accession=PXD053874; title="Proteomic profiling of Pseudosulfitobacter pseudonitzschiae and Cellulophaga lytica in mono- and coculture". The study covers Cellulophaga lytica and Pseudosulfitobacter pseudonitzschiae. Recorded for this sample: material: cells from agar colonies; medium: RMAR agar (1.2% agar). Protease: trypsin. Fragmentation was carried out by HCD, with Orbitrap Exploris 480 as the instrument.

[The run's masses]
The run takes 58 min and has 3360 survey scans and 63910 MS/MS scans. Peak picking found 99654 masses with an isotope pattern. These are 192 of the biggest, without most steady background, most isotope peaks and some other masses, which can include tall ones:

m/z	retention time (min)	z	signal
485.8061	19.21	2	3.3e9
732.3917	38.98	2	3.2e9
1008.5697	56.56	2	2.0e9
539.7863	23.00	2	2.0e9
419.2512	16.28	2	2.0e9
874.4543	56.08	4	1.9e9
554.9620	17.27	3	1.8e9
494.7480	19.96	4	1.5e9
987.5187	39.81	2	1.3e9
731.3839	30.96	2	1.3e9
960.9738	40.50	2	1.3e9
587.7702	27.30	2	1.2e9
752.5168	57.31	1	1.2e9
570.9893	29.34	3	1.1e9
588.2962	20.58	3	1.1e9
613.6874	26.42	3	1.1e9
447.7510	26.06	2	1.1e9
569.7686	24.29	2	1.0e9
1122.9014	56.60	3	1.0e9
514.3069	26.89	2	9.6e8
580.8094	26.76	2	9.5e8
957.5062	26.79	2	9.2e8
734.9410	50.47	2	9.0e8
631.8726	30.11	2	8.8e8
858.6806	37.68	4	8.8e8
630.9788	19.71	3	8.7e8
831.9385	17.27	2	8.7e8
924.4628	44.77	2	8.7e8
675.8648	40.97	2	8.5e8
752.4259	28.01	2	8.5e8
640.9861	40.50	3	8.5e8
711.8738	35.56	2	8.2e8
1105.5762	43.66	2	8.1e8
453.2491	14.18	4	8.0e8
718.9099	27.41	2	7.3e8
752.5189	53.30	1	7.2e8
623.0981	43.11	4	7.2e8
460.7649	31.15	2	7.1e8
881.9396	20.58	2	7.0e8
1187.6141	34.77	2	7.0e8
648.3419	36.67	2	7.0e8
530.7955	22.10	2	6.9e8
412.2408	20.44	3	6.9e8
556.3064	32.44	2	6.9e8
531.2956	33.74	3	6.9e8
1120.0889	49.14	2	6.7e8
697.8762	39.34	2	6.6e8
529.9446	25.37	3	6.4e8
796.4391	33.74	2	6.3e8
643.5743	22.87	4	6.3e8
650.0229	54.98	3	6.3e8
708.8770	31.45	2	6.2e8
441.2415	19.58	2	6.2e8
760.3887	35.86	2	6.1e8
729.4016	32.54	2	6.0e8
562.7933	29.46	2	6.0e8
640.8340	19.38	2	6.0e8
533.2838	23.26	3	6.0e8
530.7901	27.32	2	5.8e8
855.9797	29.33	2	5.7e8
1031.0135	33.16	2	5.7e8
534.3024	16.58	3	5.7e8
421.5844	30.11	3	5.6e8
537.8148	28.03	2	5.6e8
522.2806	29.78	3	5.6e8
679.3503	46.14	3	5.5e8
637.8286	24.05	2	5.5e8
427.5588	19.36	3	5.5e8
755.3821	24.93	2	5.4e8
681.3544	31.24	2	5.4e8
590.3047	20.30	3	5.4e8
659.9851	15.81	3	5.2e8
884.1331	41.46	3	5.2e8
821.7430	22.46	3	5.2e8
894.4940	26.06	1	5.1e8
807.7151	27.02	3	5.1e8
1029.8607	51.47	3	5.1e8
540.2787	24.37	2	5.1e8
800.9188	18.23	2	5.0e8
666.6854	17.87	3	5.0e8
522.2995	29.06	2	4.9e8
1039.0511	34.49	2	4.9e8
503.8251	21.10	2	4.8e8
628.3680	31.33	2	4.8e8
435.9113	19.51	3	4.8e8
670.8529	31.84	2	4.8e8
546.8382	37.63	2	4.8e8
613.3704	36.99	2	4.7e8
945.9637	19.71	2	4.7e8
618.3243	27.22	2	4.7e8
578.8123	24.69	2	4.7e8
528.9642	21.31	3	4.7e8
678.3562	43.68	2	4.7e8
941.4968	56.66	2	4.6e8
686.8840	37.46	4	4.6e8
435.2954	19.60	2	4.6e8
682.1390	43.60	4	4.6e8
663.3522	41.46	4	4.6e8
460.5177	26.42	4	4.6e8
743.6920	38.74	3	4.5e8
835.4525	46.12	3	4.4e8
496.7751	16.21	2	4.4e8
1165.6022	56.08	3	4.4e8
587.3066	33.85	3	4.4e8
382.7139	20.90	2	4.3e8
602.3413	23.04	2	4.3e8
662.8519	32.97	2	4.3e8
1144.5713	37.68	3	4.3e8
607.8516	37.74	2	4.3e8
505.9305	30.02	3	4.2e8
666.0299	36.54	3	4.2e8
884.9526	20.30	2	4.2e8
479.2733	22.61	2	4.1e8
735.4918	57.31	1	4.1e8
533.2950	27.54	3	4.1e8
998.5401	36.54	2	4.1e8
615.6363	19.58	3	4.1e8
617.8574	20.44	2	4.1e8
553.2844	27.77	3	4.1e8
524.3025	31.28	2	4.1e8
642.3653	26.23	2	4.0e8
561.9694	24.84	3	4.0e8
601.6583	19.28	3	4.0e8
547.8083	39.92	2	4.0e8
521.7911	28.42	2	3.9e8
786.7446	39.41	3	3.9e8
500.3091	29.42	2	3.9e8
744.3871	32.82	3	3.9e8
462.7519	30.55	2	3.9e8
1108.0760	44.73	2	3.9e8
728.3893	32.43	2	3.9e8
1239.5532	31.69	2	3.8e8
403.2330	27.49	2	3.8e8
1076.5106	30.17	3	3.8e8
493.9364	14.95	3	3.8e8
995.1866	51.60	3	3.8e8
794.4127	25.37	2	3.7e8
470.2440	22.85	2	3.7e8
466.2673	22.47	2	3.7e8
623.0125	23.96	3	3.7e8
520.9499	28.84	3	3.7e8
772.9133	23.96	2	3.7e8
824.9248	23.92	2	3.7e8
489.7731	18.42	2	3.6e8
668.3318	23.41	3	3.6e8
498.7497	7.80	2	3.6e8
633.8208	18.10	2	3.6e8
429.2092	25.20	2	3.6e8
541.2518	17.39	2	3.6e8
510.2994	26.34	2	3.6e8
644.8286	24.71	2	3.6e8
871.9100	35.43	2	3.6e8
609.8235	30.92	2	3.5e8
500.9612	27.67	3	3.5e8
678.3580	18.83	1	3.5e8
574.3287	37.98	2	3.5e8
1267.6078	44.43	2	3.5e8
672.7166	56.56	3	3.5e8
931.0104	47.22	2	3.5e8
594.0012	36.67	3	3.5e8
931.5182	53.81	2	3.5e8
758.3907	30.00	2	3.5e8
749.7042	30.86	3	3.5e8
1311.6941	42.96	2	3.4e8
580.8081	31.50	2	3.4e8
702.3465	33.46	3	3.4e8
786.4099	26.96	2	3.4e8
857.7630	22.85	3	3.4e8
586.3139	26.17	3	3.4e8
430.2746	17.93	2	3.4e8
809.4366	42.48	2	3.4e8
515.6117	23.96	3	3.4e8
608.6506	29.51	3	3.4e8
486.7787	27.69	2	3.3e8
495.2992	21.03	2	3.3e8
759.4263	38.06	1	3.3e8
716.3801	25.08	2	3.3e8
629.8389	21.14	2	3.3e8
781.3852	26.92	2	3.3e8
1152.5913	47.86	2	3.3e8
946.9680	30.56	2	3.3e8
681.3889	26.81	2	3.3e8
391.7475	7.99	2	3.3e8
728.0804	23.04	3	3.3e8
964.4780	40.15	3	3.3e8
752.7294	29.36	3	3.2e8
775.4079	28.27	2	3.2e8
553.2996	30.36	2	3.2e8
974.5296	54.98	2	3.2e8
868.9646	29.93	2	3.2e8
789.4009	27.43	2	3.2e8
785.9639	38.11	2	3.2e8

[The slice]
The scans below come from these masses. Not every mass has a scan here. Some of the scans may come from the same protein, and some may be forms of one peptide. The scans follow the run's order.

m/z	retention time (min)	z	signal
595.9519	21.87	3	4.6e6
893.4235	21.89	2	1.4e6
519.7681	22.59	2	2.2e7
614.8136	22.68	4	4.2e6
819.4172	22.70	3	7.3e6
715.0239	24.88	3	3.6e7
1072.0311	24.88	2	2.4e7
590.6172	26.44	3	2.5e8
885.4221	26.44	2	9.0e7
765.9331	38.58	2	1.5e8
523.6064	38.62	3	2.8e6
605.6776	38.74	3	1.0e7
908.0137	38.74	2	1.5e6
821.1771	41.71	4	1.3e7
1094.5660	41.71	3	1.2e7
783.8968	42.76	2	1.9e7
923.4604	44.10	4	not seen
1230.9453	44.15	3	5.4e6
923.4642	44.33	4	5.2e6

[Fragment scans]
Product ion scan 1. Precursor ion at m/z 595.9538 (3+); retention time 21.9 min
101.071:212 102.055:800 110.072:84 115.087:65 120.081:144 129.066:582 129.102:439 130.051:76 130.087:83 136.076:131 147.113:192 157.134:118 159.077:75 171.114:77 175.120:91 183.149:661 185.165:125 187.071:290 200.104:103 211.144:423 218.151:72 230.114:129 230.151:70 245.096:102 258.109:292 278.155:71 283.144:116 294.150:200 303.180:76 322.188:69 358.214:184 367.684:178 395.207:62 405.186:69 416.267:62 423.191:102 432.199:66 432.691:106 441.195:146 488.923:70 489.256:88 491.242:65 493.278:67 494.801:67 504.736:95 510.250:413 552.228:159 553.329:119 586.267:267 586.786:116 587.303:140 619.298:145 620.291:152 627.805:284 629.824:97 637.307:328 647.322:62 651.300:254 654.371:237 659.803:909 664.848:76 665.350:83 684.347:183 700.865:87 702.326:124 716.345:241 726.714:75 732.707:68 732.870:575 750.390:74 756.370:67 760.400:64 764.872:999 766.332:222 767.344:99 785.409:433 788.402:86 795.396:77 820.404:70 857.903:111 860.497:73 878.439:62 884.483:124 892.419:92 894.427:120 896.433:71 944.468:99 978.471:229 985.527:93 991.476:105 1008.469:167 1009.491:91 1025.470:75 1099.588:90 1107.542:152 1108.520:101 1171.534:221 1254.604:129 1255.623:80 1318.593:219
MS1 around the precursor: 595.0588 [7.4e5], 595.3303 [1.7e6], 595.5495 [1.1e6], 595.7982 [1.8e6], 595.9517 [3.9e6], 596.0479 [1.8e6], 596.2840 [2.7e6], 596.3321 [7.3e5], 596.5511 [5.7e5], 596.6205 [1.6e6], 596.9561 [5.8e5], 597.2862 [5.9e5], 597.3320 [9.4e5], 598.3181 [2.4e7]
Assignment: AGEPIFYNKDVEEM[+15.9949]K [99%]
Peak assignments:
a2+: 101.071
immonium E: 102.055
immonium F: 120.081
b2+: 129.066
y1-H2O+: 129.102
y1-NH3+: 130.087
immonium Y: 136.076
y1+: 147.113
a3+: 230.114
y2-CH4SO+: 230.151
b3+: 258.109
y2+: 294.150
int PIF: 358.214
y3-H2O+: 405.186
y3+: 423.191
y8++: 504.736
y12+++: 510.250
y4+: 552.228
y9++: 586.267
y5-CH4SO+: 587.303
y10-CH4SO++: 627.805
y5+: 651.300
y10++: 659.803
y11-CH4SO++: 684.347
y6-CH4SO+: 702.326
y11++: 716.345
y12-CH4SO++: 732.870
y12++: 764.872
y6+: 766.332
y14++: 857.903
b8+: 892.419
y7+: 894.427
y8-CH4SO+: 944.468
y8+: 1008.469
y9+: 1171.534
y10-CH4SO+: 1254.604
y10+: 1318.593

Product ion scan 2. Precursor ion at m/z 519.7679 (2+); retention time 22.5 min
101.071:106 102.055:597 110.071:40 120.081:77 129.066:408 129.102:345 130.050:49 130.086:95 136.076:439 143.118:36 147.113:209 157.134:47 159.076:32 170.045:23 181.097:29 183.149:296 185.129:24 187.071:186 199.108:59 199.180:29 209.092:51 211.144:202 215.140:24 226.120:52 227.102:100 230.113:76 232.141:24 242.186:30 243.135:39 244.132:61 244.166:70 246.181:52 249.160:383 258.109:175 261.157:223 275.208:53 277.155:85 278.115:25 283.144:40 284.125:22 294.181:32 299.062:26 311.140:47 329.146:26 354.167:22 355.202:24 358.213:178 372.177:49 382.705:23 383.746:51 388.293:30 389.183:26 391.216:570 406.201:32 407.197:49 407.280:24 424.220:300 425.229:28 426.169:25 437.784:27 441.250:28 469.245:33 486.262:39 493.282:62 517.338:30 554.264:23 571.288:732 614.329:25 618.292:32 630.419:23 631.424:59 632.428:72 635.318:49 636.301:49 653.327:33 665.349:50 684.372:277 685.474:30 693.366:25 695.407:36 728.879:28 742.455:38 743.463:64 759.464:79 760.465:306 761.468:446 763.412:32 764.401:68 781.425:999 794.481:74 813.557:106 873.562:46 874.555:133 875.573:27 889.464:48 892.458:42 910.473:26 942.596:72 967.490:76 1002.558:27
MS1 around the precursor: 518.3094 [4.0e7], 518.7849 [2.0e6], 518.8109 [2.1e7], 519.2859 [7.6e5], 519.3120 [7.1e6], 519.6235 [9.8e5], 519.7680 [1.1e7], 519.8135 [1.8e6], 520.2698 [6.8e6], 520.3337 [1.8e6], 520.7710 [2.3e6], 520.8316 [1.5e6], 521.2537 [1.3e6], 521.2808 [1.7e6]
Relative to scan 1, this peptide measures about 747.32 Da lighter. Shared peaks include that scan's b2+, b3+ and y1+. Shifted by that mass, divided by the ion's charge: scan 1's y8+ to 261.157 (y2+ here), y9+ to 424.220 (y3+ here), y10+ to 571.288 (y4+ here), y12++ to 391.216 (y6++ here).
Assignment: AGEPIFYNK [99%]
Peak assignments:
a2+: 101.071
immonium E: 102.055
immonium F: 120.081
b2+: 129.066
y1-H2O+: 129.102
y1-NH3+: 130.086
immonium Y: 136.076
y1+: 147.113
int GE-CO: 159.076
int PI-CO: 183.149
int GE: 187.071
int EP-CO: 199.108
int EP-H2O: 209.092
int PI: 211.144
int EP: 227.102
a3+: 230.113
y2-NH3+: 244.132
b3+: 258.109
y2+: 261.157
int YN: 278.115
int FY-CO: 283.144
int GEP: 284.125
int FY: 311.140
int PIF: 358.213
y6-NH3++: 382.705
y6++: 391.216
y3-NH3+: 407.197
y3+: 424.220
y4-NH3+: 554.264
y4+: 571.288
int PIFYN: 635.318
y5+: 684.372
y6-NH3+: 764.401
y6+: 781.425
y7-H2O+: 892.458
y7+: 910.473
y8+: 967.490
Likely interfering peptide: YIEIELKK (2+), giving y2+ 275.208, b2+ 277.155, y3+ 388.293, b3+ 406.201, y4+ 517.338, y5+ 630.419, y6+ 759.464

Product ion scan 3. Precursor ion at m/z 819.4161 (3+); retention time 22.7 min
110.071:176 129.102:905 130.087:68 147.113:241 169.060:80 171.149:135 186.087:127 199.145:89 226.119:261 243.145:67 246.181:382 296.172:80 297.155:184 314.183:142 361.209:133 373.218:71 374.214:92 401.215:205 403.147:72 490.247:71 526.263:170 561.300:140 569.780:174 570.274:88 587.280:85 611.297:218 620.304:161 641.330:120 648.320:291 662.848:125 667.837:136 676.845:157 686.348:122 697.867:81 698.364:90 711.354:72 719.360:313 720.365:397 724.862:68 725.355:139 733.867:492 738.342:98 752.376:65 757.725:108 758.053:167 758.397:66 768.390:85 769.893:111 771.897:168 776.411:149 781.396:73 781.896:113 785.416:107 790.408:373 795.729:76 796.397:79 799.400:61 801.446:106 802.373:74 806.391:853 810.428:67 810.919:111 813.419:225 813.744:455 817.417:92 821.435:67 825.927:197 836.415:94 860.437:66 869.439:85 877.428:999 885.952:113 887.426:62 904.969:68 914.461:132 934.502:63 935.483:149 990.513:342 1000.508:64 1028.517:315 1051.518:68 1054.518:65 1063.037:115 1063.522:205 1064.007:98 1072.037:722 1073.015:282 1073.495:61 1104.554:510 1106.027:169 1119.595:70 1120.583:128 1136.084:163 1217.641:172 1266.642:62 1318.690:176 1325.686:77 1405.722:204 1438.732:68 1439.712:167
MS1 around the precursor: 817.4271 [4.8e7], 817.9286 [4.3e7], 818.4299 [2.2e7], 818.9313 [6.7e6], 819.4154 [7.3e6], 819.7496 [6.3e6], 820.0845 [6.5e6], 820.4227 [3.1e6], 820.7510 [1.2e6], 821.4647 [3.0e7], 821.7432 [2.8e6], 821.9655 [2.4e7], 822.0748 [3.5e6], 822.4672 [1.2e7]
Assignment: ANKSGEVVEHSTLNLASASAEDVK [99%]
Peak assignments:
immonium H: 110.071
y1-H2O+: 129.102
y1-NH3+: 130.087
y1+: 147.113
b2-NH3+: 169.060
int VV-CO: 171.149
b2+: 186.087
int VV: 199.145
int NK: 243.145
y2+: 246.181
b3-H2O+: 296.172
b3-NH3+: 297.155
b3+: 314.183
y3+: 361.209
a4+: 373.218
b4+: 401.215
int SAED: 403.147
y4+: 490.247
b10++: 526.263
b11++: 569.780
b6+: 587.280
b12-H2O++: 611.297
b12++: 620.304
y6+: 648.320
b13-H2O++: 667.837
b13++: 676.845
b7+: 686.348
y7+: 719.360
b14-H2O++: 724.862
b14-NH3++: 725.355
b14++: 733.867
y22+++: 757.725
y22+++ iso1: 758.053
b8-NH3+: 768.390
y15++: 771.897
b15-NH3++: 781.896
b8+: 785.416
b15++: 790.408
y8+: 806.391
precursor-H2O+++: 813.419
precursor-NH3+++: 813.744
b16-NH3++: 817.417
b16++: 825.927
y16++: 836.415
b17-H2O++: 860.437
b17++: 869.439
y9+: 877.428
y17++: 885.952
b18++: 904.969
b9+: 914.461
y18++: 935.483
y10+: 990.513
y20++: 1028.517
b10+: 1051.518
y21-NH3++: 1063.522
y21++: 1072.037
y11+: 1104.554
b22++: 1106.027
y22++: 1136.084
y12+: 1217.641
y13+: 1318.690
y14+: 1405.722

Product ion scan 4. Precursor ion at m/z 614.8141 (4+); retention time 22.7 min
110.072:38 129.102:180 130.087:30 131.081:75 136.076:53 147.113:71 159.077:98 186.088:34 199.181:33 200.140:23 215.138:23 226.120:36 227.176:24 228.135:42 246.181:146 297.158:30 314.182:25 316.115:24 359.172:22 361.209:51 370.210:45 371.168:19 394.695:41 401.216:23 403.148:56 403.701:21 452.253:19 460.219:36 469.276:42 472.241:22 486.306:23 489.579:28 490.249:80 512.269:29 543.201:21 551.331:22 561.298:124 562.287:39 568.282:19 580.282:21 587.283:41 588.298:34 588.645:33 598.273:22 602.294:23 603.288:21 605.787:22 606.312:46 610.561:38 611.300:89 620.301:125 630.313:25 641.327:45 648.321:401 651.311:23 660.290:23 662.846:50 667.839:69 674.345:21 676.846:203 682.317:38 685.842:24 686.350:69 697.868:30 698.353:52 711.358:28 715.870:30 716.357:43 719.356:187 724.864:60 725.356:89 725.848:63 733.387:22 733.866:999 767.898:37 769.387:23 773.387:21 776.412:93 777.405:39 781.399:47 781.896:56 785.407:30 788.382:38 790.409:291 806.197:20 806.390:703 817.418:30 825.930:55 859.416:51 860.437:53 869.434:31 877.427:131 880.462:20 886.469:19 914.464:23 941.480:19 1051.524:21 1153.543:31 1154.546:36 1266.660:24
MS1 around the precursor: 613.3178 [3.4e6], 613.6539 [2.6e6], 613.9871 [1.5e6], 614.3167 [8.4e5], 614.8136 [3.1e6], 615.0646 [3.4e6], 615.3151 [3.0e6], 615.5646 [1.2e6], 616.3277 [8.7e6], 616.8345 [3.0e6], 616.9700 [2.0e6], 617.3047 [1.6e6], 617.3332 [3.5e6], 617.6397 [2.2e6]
The same neutral mass as scan 3, in a different charge state and at about the same time. The peaks in common include that scan's y1+, y2+, y3+, y4+, y6+, y7+, y8+ and y9+.
Assignment: ANKSGEVVEHSTLNLASASAEDVK [99%]
Peak assignments:
immonium H: 110.072
y1-H2O+: 129.102
y1-NH3+: 130.087
int AS-CO: 131.081
y1+: 147.113
int AS: 159.077
b2+: 186.088
int LN-CO: 200.140
int TL: 215.138
int LN: 228.135
y2+: 246.181
b3-NH3+: 297.158
b3+: 314.182
int AED: 316.115
y3+: 361.209
y8-H2O++: 394.695
b4+: 401.216
int SAED: 403.148
y8++: 403.701
y4-H2O+: 472.241
b14+++: 489.579
y4+: 490.249
y5+: 561.298
b6+: 587.283
precursor-NH3++++: 610.561
b12-H2O++: 611.300
b12++: 620.301
y6-H2O+: 630.313
y6+: 648.321
b13-H2O++: 667.839
b13++: 676.846
b7+: 686.350
y7+: 719.356
b14-H2O++: 724.864
b14-NH3++: 725.356
b14++: 733.866
b15-H2O++: 781.399
b15-NH3++: 781.896
b8+: 785.407
y8-H2O+: 788.382
b15++: 790.409
y8+: 806.390
b16-NH3++: 817.418
b16++: 825.930
y9-H2O+: 859.416
b17-H2O++: 860.437
b17++: 869.434
y9+: 877.427
a9+: 886.469
b9+: 914.464
b10+: 1051.524

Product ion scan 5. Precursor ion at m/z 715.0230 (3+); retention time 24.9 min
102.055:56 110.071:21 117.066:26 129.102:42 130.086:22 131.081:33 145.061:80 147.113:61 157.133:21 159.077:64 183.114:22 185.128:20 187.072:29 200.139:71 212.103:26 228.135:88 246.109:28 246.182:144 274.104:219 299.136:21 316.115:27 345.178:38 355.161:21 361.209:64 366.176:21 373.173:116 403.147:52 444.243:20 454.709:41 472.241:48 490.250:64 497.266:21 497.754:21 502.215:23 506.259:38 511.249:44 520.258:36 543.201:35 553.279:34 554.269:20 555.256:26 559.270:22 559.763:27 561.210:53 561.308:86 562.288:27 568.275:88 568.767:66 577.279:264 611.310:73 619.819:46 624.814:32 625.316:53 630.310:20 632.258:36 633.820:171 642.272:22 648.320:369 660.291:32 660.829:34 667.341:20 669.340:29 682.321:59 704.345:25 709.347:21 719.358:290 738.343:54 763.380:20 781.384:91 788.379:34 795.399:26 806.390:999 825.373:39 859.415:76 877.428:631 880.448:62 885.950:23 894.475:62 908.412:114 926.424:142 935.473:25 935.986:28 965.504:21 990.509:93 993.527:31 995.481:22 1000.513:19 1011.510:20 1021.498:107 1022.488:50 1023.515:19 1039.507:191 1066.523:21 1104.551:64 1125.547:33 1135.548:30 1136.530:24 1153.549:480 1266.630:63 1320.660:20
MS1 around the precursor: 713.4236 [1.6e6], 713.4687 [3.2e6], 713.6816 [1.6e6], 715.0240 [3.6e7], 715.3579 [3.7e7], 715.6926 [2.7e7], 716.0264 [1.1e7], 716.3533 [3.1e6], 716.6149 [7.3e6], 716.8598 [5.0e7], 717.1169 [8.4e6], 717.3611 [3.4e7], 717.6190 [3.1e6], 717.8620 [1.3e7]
Against scan 3, the neutral mass is about 313.18 Da lighter. The peaks in common include scan 3's y4+, y6+, y7+, y8+, y9+, y10+, y11+ and y17++. Shifted by that mass, divided by the ion's charge: that scan's b6+ to 274.104 (b3+ here), b7+ to 373.173 (b4+ here), b8+ to 472.241 (b5+ here), b10+ to 738.343 (b7+ here), b13++ to 520.258 (b10++ here).
Assignment: SGEVVEHSTLNLASASAEDVK [99%]
Peak assignments:
immonium E: 102.055
immonium H: 110.071
a2+: 117.066
y1-H2O+: 129.102
y1-NH3+: 130.086
int AS-CO: 131.081
b2+: 145.061
y1+: 147.113
int LA-CO: 157.133
int AS: 159.077
int LA: 185.128
int GE: 187.072
int LN-CO: 200.139
int LN: 228.135
a3+: 246.109
y2+: 246.182
b3+: 274.104
int AED: 316.115
a4+: 345.178
b4-H2O+: 355.161
y3+: 361.209
int VEH: 366.176
b4+: 373.173
int SAED: 403.147
a5+: 444.243
b9-H2O++: 454.709
b5+: 472.241
y4+: 490.250
b10-H2O++: 511.249
b10++: 520.258
b11-H2O++: 568.275
b11-NH3++: 568.767
b11++: 577.279
b12-H2O++: 624.814
y6-H2O+: 630.310
b12++: 633.820
y6+: 648.320
b13-NH3++: 660.829
b13++: 669.340
b14-NH3++: 704.345
precursor-NH3+++: 709.347
y7+: 719.358
b7+: 738.343
y15-NH3++: 763.380
y8-H2O+: 788.379
y8+: 806.390
b8+: 825.373
y9-H2O+: 859.415
y9+: 877.428
y17++: 885.950
b9-H2O+: 908.412
b9+: 926.424
y10+: 990.509
a10+: 1011.510
b10-H2O+: 1021.498
b10+: 1039.507
y11+: 1104.551
b11-H2O+: 1135.548
b11-NH3+: 1136.530
b11+: 1153.549
b12+: 1266.630

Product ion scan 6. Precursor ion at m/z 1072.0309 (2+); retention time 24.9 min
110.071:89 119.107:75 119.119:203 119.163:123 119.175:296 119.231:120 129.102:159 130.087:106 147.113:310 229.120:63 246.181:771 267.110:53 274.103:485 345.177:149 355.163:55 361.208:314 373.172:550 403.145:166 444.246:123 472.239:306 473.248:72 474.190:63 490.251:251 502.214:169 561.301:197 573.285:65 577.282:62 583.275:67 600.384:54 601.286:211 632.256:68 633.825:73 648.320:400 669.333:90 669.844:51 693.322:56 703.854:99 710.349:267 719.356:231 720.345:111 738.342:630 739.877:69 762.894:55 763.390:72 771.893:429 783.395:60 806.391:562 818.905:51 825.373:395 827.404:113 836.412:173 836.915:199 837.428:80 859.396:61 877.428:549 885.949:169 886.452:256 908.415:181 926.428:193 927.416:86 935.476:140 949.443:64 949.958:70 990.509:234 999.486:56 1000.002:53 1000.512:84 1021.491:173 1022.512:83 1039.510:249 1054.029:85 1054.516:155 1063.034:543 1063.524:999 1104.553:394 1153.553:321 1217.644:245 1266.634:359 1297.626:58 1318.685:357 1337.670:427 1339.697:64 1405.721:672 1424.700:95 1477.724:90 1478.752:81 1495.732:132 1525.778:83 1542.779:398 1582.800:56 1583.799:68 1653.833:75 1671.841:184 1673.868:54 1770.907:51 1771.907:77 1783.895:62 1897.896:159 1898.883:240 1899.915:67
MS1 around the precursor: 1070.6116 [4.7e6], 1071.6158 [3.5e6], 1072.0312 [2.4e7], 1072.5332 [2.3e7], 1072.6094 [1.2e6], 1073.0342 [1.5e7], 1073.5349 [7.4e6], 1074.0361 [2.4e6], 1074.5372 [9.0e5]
Same neutral mass as scan 5, in a different charge state and at about the same time. Shared peaks include scan 5's y4+, y6+, y7+, y8+, y9+, y10+, y11+ and y17++.
Assignment: SGEVVEHSTLNLASASAEDVK [99%]
Peak assignments:
immonium H: 110.071
y1-H2O+: 129.102
y1-NH3+: 130.087
y1+: 147.113
int EV: 229.120
y2+: 246.181
int EH: 267.110
b3+: 274.103
a4+: 345.177
b4-H2O+: 355.163
y3+: 361.208
b4+: 373.172
int SAED: 403.145
a5+: 444.246
b5+: 472.239
y4+: 490.251
a6+: 573.285
b11++: 577.282
b6-H2O+: 583.275
b6+: 601.286
b12++: 633.825
y6+: 648.320
b13++: 669.333
b14-H2O++: 703.854
a7+: 710.349
y7+: 719.356
b7+: 738.342
y15-H2O++: 762.894
y15-H2O++ iso1: 763.390
y15++: 771.893
y8+: 806.391
b17-NH3++: 818.905
b8+: 825.373
b17++: 827.404
y16++: 836.412
y16++ iso1: 836.915
y9+: 877.428
y17++: 885.949
y17++ iso1: 886.452
b9-H2O+: 908.415
b9+: 926.428
y18++: 935.476
b19++: 949.443
y10+: 990.509
y19++: 1000.002
y19++ iso1: 1000.512
b10-H2O+: 1021.491
b10+: 1039.510
precursor-H2O++: 1063.034
precursor-NH3++: 1063.524
y11+: 1104.553
b11+: 1153.553
y12+: 1217.644
b12+: 1266.634
y13+: 1318.685
b13+: 1337.670
y14+: 1405.721
b14+: 1424.700
b15-H2O+: 1477.724
b15+: 1495.732
y15+: 1542.779
y17+: 1770.907
y17+ iso1: 1771.907
b19+: 1897.896
b19+ iso1: 1898.883

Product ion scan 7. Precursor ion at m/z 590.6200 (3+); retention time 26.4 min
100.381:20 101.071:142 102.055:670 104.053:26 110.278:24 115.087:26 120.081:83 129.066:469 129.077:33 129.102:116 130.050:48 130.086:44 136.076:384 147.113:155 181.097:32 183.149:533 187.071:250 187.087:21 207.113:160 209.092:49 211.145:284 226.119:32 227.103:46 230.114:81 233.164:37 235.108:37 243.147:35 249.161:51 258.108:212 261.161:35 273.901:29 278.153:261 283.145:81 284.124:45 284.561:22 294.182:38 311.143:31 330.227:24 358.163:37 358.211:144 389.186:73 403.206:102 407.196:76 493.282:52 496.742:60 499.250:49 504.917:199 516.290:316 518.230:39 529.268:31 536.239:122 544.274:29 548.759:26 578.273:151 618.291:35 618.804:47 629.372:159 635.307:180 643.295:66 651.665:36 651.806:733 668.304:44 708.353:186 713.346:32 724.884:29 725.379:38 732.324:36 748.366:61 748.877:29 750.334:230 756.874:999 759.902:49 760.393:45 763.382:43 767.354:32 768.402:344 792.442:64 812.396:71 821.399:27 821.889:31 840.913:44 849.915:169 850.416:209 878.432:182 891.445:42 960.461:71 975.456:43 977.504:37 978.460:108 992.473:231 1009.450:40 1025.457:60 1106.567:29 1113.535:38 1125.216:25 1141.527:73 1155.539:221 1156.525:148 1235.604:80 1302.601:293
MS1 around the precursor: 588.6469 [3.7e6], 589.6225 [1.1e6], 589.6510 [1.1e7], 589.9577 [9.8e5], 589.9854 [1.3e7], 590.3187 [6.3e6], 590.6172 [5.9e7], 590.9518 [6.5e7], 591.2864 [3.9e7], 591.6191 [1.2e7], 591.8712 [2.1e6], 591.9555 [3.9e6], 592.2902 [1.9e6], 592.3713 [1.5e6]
Compared with scan 1, the neutral mass is about 16.00 Da lighter. Recurring here: scan 1's b2+, b3+ and y1+. Shifted by that mass: scan 1's y2+ to 278.153, y3+ to 407.196, y4+ to 536.239, y5+ to 635.307, y6+ to 750.334.
Assignment: AGEPIFYNKDVEEMK [99%]
Peak assignments:
a2+: 101.071
immonium E: 102.055
immonium M: 104.053
immonium F: 120.081
b2+: 129.066
y1-H2O+: 129.102
y1-NH3+: 130.086
immonium Y: 136.076
y1+: 147.113
int PI-CO: 183.149
int GE: 187.071
int EP-H2O: 209.092
int PI: 211.145
int EP: 227.103
a3+: 230.114
int IF-CO: 233.164
int NK: 243.147
b3+: 258.108
int IF: 261.161
y2+: 278.153
int GEP: 284.124
int VEE: 358.163
int PIF: 358.211
y3-H2O+: 389.186
y3+: 407.196
y8++: 496.742
y12+++: 504.917
y4-H2O+: 518.230
y4+: 536.239
y9++: 578.273
y5+: 635.307
y10-NH3++: 643.295
y10++: 651.806
y11++: 708.353
y6-H2O+: 732.324
y12-NH3++: 748.366
y6+: 750.334
y12++: 756.874
y13-H2O++: 812.396
y13++: 821.399
y7+: 878.432
y8+: 992.473
y9+: 1155.539
y10+: 1302.601

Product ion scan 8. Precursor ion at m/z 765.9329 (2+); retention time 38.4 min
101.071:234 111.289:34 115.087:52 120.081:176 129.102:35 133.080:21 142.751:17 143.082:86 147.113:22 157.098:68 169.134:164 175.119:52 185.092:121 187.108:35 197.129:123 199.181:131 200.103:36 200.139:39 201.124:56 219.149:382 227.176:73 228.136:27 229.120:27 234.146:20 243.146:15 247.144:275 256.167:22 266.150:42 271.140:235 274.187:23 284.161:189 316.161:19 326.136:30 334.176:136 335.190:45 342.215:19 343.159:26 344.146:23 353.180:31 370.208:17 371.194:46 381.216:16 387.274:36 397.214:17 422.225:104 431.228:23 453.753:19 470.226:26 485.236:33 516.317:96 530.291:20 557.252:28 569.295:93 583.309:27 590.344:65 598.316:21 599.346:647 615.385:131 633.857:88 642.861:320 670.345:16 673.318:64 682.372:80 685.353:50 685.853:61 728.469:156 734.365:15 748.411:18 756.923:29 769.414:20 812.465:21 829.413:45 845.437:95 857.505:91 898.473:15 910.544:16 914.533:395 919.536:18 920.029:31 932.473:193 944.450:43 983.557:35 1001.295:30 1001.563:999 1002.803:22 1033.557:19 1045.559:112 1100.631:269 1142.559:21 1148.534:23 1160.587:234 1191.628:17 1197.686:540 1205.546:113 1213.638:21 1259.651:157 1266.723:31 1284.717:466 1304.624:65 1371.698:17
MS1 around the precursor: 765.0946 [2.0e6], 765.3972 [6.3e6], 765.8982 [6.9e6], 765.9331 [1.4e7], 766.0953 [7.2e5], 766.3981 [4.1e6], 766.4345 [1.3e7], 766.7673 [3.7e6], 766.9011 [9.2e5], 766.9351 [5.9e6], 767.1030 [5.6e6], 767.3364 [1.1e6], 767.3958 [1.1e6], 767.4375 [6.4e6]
Assignment: FVSPVSGELVEIVR [99%]
Peak assignments:
immonium F: 120.081
int SP-CO: 157.098
int PV-CO: 169.134
y1+: 175.119
int SP: 185.092
int VS: 187.108
int PV: 197.129
int VE-CO: 201.124
a2+: 219.149
int VE: 229.120
b2+: 247.144
int VSP-H2O: 266.150
y2+: 274.187
int VSP: 284.161
b3+: 334.176
int SPVS: 371.194
y3+: 387.274
b4+: 431.228
int PVSGE: 470.226
y4+: 516.317
int PVSGEL: 583.309
y11-H2O++: 590.344
y11++: 599.346
y5+: 615.385
y12-H2O++: 633.857
y12++: 642.861
y6+: 728.469
precursor-H2O++: 756.923
y7+: 857.505
b9-H2O+: 898.473
y8+: 914.533
y9-H2O+: 983.557
y9+: 1001.563
y10+: 1100.631
y11+: 1197.686
y12+: 1284.717
Likely interfering peptide: LIVGGFDGVYEFSK (2+), giving y1+ 147.113, b2+ 227.176, y2+ 234.146, y3+ 381.216, y5+ 673.318, y7+ 829.413, y10+ 1148.534, y11+ 1205.546, y12+ 1304.624

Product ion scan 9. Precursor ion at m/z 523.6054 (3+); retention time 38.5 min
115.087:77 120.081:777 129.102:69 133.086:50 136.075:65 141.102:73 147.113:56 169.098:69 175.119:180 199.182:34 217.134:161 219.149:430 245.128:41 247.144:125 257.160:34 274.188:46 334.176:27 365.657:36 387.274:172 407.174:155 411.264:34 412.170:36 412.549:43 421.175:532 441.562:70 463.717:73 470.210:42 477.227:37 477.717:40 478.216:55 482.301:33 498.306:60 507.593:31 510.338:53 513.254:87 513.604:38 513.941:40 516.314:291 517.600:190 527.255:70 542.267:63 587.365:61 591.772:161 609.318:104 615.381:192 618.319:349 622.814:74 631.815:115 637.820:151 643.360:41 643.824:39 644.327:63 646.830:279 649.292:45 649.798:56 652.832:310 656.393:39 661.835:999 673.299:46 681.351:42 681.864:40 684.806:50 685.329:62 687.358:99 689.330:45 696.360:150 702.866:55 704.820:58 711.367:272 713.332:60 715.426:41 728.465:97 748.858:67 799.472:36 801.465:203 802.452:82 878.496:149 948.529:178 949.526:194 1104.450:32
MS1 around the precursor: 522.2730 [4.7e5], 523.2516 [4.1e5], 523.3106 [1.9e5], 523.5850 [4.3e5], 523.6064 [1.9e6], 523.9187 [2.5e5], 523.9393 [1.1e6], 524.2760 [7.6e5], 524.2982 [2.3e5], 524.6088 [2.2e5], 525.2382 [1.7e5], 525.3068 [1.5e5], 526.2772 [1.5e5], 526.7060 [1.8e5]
Compared with scan 8, the neutral mass is about 37.94 Da heavier. Recurring here: that scan's b2+, b3+, y1+, y2+, y3+, y4+, y5+ and y6+. Shifted by that mass, divided by the ion's charge: scan 8's y11++ to 618.319, y12++ to 661.835.
Assignment: FVSPVSGELVEIVR + a calcium ion in place of two protons (+37.947 Da) (site open) [90%]
Peak assignments:
immonium F: 120.081
y1+: 175.119
a2+: 219.149
b2+: 247.144
y2-NH3+: 257.160
y2+: 274.188
b3+: 334.176
y3+: 387.274
y11+++: 412.549
y12+++: 441.562
y4-H2O+: 498.306
y4+: 516.314
precursor-H2O+++: 517.600
y11-H2O++: 609.318
y5+: 615.381
y11++: 618.319
y12-H2O++: 652.832
y12++: 661.835
y13++: 711.367
y6+: 728.465

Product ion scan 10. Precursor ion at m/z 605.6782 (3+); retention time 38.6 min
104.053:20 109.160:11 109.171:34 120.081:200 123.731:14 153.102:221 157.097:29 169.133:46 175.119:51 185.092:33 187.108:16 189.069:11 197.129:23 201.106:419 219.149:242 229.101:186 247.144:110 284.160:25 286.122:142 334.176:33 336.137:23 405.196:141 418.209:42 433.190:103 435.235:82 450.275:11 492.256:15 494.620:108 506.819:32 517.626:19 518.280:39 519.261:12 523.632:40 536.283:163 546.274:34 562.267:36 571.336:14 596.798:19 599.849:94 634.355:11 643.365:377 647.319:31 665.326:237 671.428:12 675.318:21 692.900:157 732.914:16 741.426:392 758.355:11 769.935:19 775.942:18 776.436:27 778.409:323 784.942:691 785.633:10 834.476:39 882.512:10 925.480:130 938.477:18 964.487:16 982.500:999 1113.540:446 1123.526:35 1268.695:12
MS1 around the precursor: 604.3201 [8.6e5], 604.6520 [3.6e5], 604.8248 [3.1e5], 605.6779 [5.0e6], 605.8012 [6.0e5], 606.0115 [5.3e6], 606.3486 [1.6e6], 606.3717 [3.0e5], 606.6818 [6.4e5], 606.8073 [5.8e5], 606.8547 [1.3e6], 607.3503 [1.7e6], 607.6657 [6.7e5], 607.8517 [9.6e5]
Against scan 8, the neutral mass is about 284.16 Da heavier. Recurring here: that scan's b2+, b3+ and y1+. Shifted by that mass, divided by the ion's charge: that scan's y3+ to 671.428 (y6+ here), y11++ to 741.426 (y14++ here), y12++ to 784.942 (y15++ here).
Assignment: FVSPVSGELVEIVRGAR [99%]
Peak assignments:
immonium F: 120.081
y1+: 175.119
a2+: 219.149
b2+: 247.144
int VSP: 284.160
b3+: 334.176
y8++: 450.275
y14+++: 494.620
y9++: 506.819
y15+++: 523.632
y10++: 571.336
y11++: 599.849
y12-H2O++: 634.355
y12++: 643.365
y6+: 671.428
y13++: 692.900
y14-NH3++: 732.914
y14++: 741.426
y15-H2O++: 775.942
b15-H2O++: 776.436
y15++: 784.942
y16++: 834.476
y8-NH3+: 882.512
y12-NH3+: 1268.695

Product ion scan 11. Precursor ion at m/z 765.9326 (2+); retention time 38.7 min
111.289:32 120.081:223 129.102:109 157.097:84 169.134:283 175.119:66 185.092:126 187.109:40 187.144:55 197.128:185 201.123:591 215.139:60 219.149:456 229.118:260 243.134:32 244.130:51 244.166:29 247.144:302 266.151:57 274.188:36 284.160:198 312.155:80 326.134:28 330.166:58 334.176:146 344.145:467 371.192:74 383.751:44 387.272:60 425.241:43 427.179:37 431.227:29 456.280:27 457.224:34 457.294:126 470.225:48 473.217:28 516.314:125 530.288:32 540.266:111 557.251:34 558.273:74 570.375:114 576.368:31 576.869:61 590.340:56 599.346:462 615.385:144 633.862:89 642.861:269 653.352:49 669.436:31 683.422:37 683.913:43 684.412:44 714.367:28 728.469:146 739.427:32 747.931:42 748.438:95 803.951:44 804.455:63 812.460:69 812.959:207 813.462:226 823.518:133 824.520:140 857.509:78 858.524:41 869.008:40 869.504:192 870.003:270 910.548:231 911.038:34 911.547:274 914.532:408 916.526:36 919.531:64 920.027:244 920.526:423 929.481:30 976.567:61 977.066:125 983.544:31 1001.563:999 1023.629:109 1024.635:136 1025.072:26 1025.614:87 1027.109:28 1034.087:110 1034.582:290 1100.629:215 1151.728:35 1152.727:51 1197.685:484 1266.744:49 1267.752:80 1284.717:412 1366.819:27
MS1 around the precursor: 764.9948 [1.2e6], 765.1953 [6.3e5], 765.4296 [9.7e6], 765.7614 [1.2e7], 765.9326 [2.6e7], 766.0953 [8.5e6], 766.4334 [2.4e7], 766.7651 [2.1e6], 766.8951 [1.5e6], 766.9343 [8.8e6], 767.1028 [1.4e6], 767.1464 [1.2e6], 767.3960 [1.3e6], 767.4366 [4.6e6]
Same precursor as scan 8 and at about the same time. The peaks in common include scan 8's y7+, y8+, y9+, y10+, y11+, y11++, y12+ and y12++.
Assignment: FVSPVSGELVEIVR [99%]
Peak assignments:
immonium F: 120.081
y1+: 175.119
a2+: 219.149
int VSG: 244.130
b2+: 247.144
int VSP-H2O: 266.151
y2+: 274.188
int VSP: 284.160
b3+: 334.176
int SPVS: 371.192
y3+: 387.272
b4+: 431.227
int PVSGE: 470.225
y4+: 516.314
y11-H2O++: 590.340
y11++: 599.346
y5+: 615.385
y12-H2O++: 633.862
y12++: 642.861
y6+: 728.469
y7+: 857.509
y8+: 914.532
y9-H2O+: 983.544
y9+: 1001.563
y10+: 1100.629
y11+: 1197.685
y12+: 1284.717
Likely interfering peptide: DLDLTIEEVDKLSGPVIGRPK (3+), giving b2+ 229.118, y2+ 244.166, b3+ 344.145, b5+ 558.273, y5+ 570.375, y6+ 669.436, y8+ 823.518, y9+ 910.548, y10+ 1023.629, y11+ 1151.728

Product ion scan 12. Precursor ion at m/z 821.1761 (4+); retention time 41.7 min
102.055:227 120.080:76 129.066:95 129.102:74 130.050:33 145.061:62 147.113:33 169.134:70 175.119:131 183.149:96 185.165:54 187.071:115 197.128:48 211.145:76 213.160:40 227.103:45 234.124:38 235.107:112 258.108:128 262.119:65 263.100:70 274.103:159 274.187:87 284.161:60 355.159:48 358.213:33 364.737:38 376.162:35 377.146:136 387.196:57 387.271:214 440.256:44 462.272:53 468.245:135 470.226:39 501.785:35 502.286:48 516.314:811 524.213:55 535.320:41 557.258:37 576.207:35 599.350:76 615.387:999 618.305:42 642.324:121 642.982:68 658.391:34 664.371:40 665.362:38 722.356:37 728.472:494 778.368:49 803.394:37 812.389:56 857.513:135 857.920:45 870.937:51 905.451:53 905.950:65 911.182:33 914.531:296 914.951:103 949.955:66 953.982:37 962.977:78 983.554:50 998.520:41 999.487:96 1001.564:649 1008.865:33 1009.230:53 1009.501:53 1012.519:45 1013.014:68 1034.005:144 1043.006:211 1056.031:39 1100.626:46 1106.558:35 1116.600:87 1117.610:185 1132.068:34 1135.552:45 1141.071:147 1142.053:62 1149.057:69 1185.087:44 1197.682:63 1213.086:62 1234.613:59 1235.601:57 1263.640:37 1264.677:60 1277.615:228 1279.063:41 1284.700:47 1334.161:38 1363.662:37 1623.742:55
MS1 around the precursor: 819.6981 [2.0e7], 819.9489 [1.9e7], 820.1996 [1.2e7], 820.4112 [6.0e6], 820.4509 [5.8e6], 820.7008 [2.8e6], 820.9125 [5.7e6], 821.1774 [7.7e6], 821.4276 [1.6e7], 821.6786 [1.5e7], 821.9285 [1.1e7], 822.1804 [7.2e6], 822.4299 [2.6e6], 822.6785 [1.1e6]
Relative to scan 7, the neutral mass is about 1511.84 Da heavier. Shared peaks include scan 7's b2+ and b3+. Moved by the same mass, divided by the ion's charge: that scan's y12+++ to 1008.865 (y26+++ here).
Assignment: AGEPIFYNKDVEEMKFVSPVSGELVEIVR [99%]
Peak assignments:
immonium E: 102.055
immonium F: 120.080
b2+: 129.066
int SG: 145.061
int PV-CO: 169.134
y1+: 175.119
int PI-CO: 183.149
int LV-CO: 185.165
int GE: 187.071
int PV: 197.128
int PI: 211.145
int LV: 213.160
int EP: 227.103
b3+: 258.108
int SGE: 274.103
y2+: 274.187
int VSP: 284.161
b4+: 355.159
int PIF: 358.213
y6++: 364.737
y3+: 387.271
int KFVS: 462.272
b5+: 468.245
int PVSGE: 470.226
y4+: 516.314
y11++: 599.350
y5+: 615.387
y6+: 728.472
b7+: 778.368
y7+: 857.513
y8+: 914.531
b16++: 949.955
y9-H2O+: 983.554
b17++: 999.487
y9+: 1001.564
y26+++: 1008.865
b18-H2O++: 1034.005
b18++: 1043.006
y10+: 1100.626
b20-H2O++: 1132.068
b10+: 1135.552
b20++: 1141.071
y11+: 1197.682
b22++: 1213.086
b11+: 1234.613
b23++: 1277.615
y12+: 1284.700
b24++: 1334.161
b12+: 1363.662
b14+: 1623.742
Likely interfering peptide: DFNFNPQLEGFAIK (2+), giving y1+ 147.113, b3+ 377.146, b4+ 524.213, y6+ 664.371, y10+ 1116.600

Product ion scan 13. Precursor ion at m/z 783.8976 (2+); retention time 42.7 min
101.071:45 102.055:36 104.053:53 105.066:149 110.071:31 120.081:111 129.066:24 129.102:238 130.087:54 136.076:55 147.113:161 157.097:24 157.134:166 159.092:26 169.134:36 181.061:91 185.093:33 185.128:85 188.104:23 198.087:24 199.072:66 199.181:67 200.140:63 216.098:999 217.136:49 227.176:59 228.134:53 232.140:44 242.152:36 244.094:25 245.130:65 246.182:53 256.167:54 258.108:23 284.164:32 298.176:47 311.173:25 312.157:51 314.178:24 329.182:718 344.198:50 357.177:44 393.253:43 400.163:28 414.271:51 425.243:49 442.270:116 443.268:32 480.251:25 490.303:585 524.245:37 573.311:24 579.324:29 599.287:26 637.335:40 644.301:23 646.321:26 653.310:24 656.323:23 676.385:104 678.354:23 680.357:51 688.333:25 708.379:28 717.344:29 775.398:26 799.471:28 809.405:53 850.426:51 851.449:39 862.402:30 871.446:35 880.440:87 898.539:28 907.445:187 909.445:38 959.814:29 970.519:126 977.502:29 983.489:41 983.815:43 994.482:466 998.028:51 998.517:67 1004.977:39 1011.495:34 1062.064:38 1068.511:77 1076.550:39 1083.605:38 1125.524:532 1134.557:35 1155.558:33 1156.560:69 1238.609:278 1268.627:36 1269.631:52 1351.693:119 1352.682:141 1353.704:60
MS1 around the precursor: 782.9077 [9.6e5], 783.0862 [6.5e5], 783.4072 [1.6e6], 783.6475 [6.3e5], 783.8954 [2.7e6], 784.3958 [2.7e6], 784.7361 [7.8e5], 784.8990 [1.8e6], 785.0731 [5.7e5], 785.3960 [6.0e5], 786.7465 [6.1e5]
Assignment: SQLLMSGC[+71.0371]WPFVK [90%]
Peak assignments:
immonium Q: 101.071
immonium M: 104.053
immonium F: 120.081
y1-H2O+: 129.102
y1-NH3+: 130.087
y1+: 147.113
immonium W: 159.092
a2+: 188.104
b2-H2O+: 198.087
b2-NH3+: 199.072
int LL-CO: 199.181
b2+: 216.098
int PF-CO: 217.136
int LL: 227.176
int QL: 242.152
int PF: 245.130
y2+: 246.182
b3-H2O+: 311.173
b3-NH3+: 312.157
b3+: 329.182
int PFV: 344.198
y3+: 393.253
a4+: 414.271
b4-NH3+: 425.243
b4+: 442.270
y4+: 490.303
b5+: 573.311
y5+: 676.385
y6+: 850.426
y7+: 907.445
y8+: 994.482
y9+: 1125.524
y10+: 1238.609
y11+: 1351.693

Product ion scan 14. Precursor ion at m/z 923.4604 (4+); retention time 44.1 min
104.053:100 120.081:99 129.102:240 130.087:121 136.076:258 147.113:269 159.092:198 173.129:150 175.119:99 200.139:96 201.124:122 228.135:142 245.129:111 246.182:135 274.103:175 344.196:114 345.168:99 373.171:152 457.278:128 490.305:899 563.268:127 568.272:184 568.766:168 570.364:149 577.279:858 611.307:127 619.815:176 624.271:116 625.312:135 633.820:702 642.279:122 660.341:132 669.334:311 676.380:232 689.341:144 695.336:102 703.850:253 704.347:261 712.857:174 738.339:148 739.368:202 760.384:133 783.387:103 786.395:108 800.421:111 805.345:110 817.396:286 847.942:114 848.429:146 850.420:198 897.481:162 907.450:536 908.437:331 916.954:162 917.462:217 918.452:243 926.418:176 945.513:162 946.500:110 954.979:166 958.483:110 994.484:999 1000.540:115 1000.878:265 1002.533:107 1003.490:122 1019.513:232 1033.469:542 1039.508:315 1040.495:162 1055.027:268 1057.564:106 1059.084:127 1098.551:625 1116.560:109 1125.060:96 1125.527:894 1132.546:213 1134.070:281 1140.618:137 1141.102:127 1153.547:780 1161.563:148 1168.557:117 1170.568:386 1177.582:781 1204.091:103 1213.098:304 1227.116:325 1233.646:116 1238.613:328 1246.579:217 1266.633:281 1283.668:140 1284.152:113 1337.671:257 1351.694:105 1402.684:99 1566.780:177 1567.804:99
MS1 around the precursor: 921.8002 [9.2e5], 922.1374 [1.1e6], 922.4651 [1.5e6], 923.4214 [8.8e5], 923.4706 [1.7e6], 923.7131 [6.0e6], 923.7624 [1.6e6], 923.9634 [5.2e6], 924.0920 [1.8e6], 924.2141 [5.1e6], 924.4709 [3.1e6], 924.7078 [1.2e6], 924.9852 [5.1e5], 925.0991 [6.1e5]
Against scan 13, the neutral mass is about 2124.03 Da heavier. Shared peaks include that scan's y4+, y5+, y6+, y7+, y8+, y9+, y10+ and y11+.
Assignment: SGEVVEHSTLNLASASAEDVKSQLLMSGC[+71.0371]WPFVK [90%]
Peak assignments:
immonium M: 104.053
immonium F: 120.081
y1-H2O+: 129.102
y1-NH3+: 130.087
y1+: 147.113
immonium W: 159.092
int LN-CO: 200.139
int LN: 228.135
int PF: 245.129
y2+: 246.182
b3+: 274.103
int PFV: 344.196
b4+: 373.171
int KSQL: 457.278
y4+: 490.305
y9++: 563.268
b11-H2O++: 568.272
b11-NH3++: 568.766
b11++: 577.279
y10++: 619.815
b12-NH3++: 625.312
b12++: 633.820
b13-H2O++: 660.341
b13++: 669.334
y5+: 676.380
b14-H2O++: 703.850
b14-NH3++: 704.347
b14++: 712.857
b7+: 738.339
b15-H2O++: 739.368
b16-NH3++: 783.387
y14++: 847.942
y6+: 850.420
y15++: 897.481
y7+: 907.450
b9+: 926.418
y16++: 954.979
y8+: 994.484
y17++: 1019.513
b10+: 1039.508
y18++: 1055.027
y19++: 1098.551
y20-H2O++: 1125.060
y9+: 1125.527
y20++: 1134.070
b11+: 1153.547
b23-H2O++: 1161.563
y21-H2O++: 1168.557
b23++: 1170.568
y21++: 1177.582
y22-H2O++: 1204.091
y22++: 1213.098
b24++: 1227.116
y10+: 1238.613
b12+: 1266.633
b25++: 1283.668
b13+: 1337.671
y11+: 1351.694
y13+: 1566.780
Likely interfering peptide: SLYDYYMPVYAGVNVDTGAAQWER (3+), giving y1+ 175.119, b2+ 201.124, b5+ 642.279, y5+ 689.341, b6+ 805.345, y7+ 817.396, y9+ 1033.469, y10+ 1132.546, y11+ 1246.579

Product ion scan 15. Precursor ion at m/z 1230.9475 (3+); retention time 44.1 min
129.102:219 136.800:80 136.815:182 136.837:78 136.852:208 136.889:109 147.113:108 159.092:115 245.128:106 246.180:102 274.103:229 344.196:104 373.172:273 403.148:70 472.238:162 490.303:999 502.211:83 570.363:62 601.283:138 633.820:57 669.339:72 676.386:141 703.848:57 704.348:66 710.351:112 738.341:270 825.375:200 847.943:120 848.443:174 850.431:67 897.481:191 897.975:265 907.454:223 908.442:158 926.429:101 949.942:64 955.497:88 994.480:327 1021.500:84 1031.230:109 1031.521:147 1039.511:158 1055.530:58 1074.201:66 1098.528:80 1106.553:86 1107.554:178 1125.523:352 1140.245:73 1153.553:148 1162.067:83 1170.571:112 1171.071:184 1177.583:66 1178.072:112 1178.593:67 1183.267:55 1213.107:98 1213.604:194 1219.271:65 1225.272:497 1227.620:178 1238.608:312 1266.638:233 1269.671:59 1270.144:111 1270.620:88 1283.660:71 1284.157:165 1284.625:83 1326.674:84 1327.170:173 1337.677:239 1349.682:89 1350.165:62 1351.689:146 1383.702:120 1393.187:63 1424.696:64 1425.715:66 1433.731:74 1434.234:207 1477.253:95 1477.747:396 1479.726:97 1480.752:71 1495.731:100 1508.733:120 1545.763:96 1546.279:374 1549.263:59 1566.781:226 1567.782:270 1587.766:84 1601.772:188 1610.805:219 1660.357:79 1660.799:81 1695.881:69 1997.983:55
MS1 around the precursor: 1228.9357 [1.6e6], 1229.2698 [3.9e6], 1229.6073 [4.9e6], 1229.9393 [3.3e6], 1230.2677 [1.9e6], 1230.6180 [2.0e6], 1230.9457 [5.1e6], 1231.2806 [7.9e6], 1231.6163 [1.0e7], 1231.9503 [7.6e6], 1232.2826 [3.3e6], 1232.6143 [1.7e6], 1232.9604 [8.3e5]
Same neutral mass as scan 14, in a different charge state and at about the same time. The peaks in common include scan 14's y10+, y11+, y13+, y14++, y15++, y19++, y21++ and y22++.
Assignment: SGEVVEHSTLNLASASAEDVKSQLLMSGC[+71.0371]WPFVK [90%]
Peak assignments:
y1-H2O+: 129.102
y1+: 147.113
immonium W: 159.092
int PF: 245.128
y2+: 246.180
b3+: 274.103
int KSQ: 344.196
b4+: 373.172
int SAED: 403.148
b5+: 472.238
y4+: 490.303
b6+: 601.283
b12++: 633.820
b13++: 669.339
y5+: 676.386
b14-H2O++: 703.848
b14-NH3++: 704.348
a7+: 710.351
b7+: 738.341
b8+: 825.375
y14++: 847.943
y14++ iso1: 848.443
y6+: 850.431
y15++: 897.481
y15++ iso1: 897.975
y7+: 907.454
b9+: 926.429
y8+: 994.480
b10-H2O+: 1021.500
b10+: 1039.511
y19++: 1098.528
b22++: 1106.553
y9+: 1125.523
b11+: 1153.553
b23-NH3++: 1162.067
b23++: 1170.571
b23++ iso1: 1171.071
y21++: 1177.583
y22++: 1213.107
y22++ iso1: 1213.604
precursor-NH3+++: 1225.272
y10+: 1238.608
b12+: 1266.638
b25++: 1283.660
b25++ iso1: 1284.157
y24++: 1326.674
y24++ iso1: 1327.170
b13+: 1337.677
y11+: 1351.689
b27-H2O++: 1383.702
b14+: 1424.696
y26++: 1433.731
y26++ iso1: 1434.234
y27++: 1477.253
b15-H2O+: 1477.747
y12+: 1479.726
b15+: 1495.731
y28++: 1545.763
y13+: 1566.781
y13+ iso1: 1567.782
y29-NH3++: 1601.772

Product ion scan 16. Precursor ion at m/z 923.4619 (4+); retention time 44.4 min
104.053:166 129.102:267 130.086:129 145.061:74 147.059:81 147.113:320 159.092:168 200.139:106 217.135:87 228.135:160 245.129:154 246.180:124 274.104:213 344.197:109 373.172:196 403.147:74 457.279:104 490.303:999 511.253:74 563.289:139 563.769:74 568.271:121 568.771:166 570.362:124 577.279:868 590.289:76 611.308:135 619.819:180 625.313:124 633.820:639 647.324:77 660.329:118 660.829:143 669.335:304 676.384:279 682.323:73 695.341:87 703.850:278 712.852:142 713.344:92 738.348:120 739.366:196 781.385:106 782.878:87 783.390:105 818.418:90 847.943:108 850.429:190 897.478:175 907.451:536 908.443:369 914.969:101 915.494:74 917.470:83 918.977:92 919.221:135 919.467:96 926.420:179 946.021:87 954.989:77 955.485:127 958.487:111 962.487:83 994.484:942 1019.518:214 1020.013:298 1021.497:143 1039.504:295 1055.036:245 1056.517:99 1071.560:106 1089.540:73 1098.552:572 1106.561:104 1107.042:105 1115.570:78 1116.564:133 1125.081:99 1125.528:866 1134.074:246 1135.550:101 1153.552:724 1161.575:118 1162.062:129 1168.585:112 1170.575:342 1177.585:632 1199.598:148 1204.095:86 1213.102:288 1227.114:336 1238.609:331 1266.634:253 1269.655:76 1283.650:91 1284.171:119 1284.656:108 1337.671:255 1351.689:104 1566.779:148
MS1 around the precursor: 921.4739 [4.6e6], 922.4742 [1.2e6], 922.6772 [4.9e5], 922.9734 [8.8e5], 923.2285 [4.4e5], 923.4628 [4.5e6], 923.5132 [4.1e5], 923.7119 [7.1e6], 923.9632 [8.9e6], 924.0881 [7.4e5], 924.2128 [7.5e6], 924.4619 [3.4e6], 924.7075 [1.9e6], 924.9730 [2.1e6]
The same neutral mass as scan 15, at another charge and at about the same time. Shared peaks include scan 15's y10+, y11+, y13+, y14++, y15++, y19++, y21++ and y22++.
Assignment: SGEVVEHSTLNLASASAEDVKSQLLMSGC[+71.0371]WPFVK [90%]
Peak assignments:
immonium M: 104.053
y1-H2O+: 129.102
y1-NH3+: 130.086
b2+: 145.061
y1+: 147.113
immonium W: 159.092
int LN-CO: 200.139
int PF-CO: 217.135
int LN: 228.135
int PF: 245.129
y2+: 246.180
b3+: 274.104
int PFV: 344.197
b4+: 373.172
int SAED: 403.147
int KSQL: 457.279
y4+: 490.303
b10-H2O++: 511.253
b11-H2O++: 568.271
b11-NH3++: 568.771
b11++: 577.279
b12-NH3++: 625.313
b12++: 633.820
b13-H2O++: 660.329
b13-NH3++: 660.829
b13++: 669.335
y5+: 676.384
b14-H2O++: 703.850
b14++: 712.852
b7+: 738.348
b15-H2O++: 739.366
b16-H2O++: 782.878
b24+++: 818.418
y14++: 847.943
y6+: 850.429
y15++: 897.478
y7+: 907.451
b9+: 926.420
y16++: 954.989
y16++ iso1: 955.485
y8+: 994.484
y17++: 1019.518
y17++ iso1: 1020.013
b10-H2O+: 1021.497
b10+: 1039.504
y18++: 1055.036
y19-H2O++: 1089.540
y19++: 1098.552
y9+: 1125.528
y20++: 1134.074
b11-H2O+: 1135.550
b11+: 1153.552
b23-H2O++: 1161.575
b23-NH3++: 1162.062
y21-H2O++: 1168.585
b23++: 1170.575
y21++: 1177.585
y22-H2O++: 1204.095
y22++: 1213.102
b24++: 1227.114
y10+: 1238.609
b12+: 1266.634
y23++: 1269.655
b25++: 1283.650
b13+: 1337.671
y11+: 1351.689
y13+: 1566.779

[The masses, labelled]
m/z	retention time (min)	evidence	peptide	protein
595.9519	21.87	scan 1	AGEPIFYNKDVEEM[+15.9949]K	nqrA
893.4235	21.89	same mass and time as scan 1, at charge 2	AGEPIFYNKDVEEM[+15.9949]K	nqrA
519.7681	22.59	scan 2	AGEPIFYNK	nqrA
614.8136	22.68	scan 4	ANKSGEVVEHSTLNLASASAEDVK	nqrA
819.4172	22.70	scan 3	ANKSGEVVEHSTLNLASASAEDVK	nqrA
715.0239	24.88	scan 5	SGEVVEHSTLNLASASAEDVK	nqrA
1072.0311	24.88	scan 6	SGEVVEHSTLNLASASAEDVK	nqrA
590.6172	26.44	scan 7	AGEPIFYNKDVEEMK	nqrA
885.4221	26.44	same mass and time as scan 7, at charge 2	AGEPIFYNKDVEEMK	nqrA
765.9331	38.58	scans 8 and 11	FVSPVSGELVEIVR	nqrA
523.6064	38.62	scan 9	FVSPVSGELVEIVR with a calcium ion in place of two protons (+37.947 Da); the site is not settled	nqrA
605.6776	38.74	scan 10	FVSPVSGELVEIVRGAR	nqrA
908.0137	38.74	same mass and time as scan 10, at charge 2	FVSPVSGELVEIVRGAR	nqrA
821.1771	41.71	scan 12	AGEPIFYNKDVEEMKFVSPVSGELVEIVR	nqrA
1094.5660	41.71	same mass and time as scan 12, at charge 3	AGEPIFYNKDVEEMKFVSPVSGELVEIVR	nqrA
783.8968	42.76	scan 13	SQLLMSGC[+71.0371]WPFVK	nqrA
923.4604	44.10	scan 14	SGEVVEHSTLNLASASAEDVKSQLLMSGC[+71.0371]WPFVK	nqrA
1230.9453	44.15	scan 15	SGEVVEHSTLNLASASAEDVKSQLLMSGC[+71.0371]WPFVK	nqrA
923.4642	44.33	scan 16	SGEVVEHSTLNLASASAEDVKSQLLMSGC[+71.0371]WPFVK	nqrA

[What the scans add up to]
- Scans 1, 2, 3, 4, 5, 6, 7, 8, 9, 10, 11, 12, 13, 14, 15 and 16: 9 peptides of Na(+)-translocating NADH-quinone reductase subunit A (nqrA, F0RB65). These scans cover residues 56-87 and 97-133 of its 449 residues.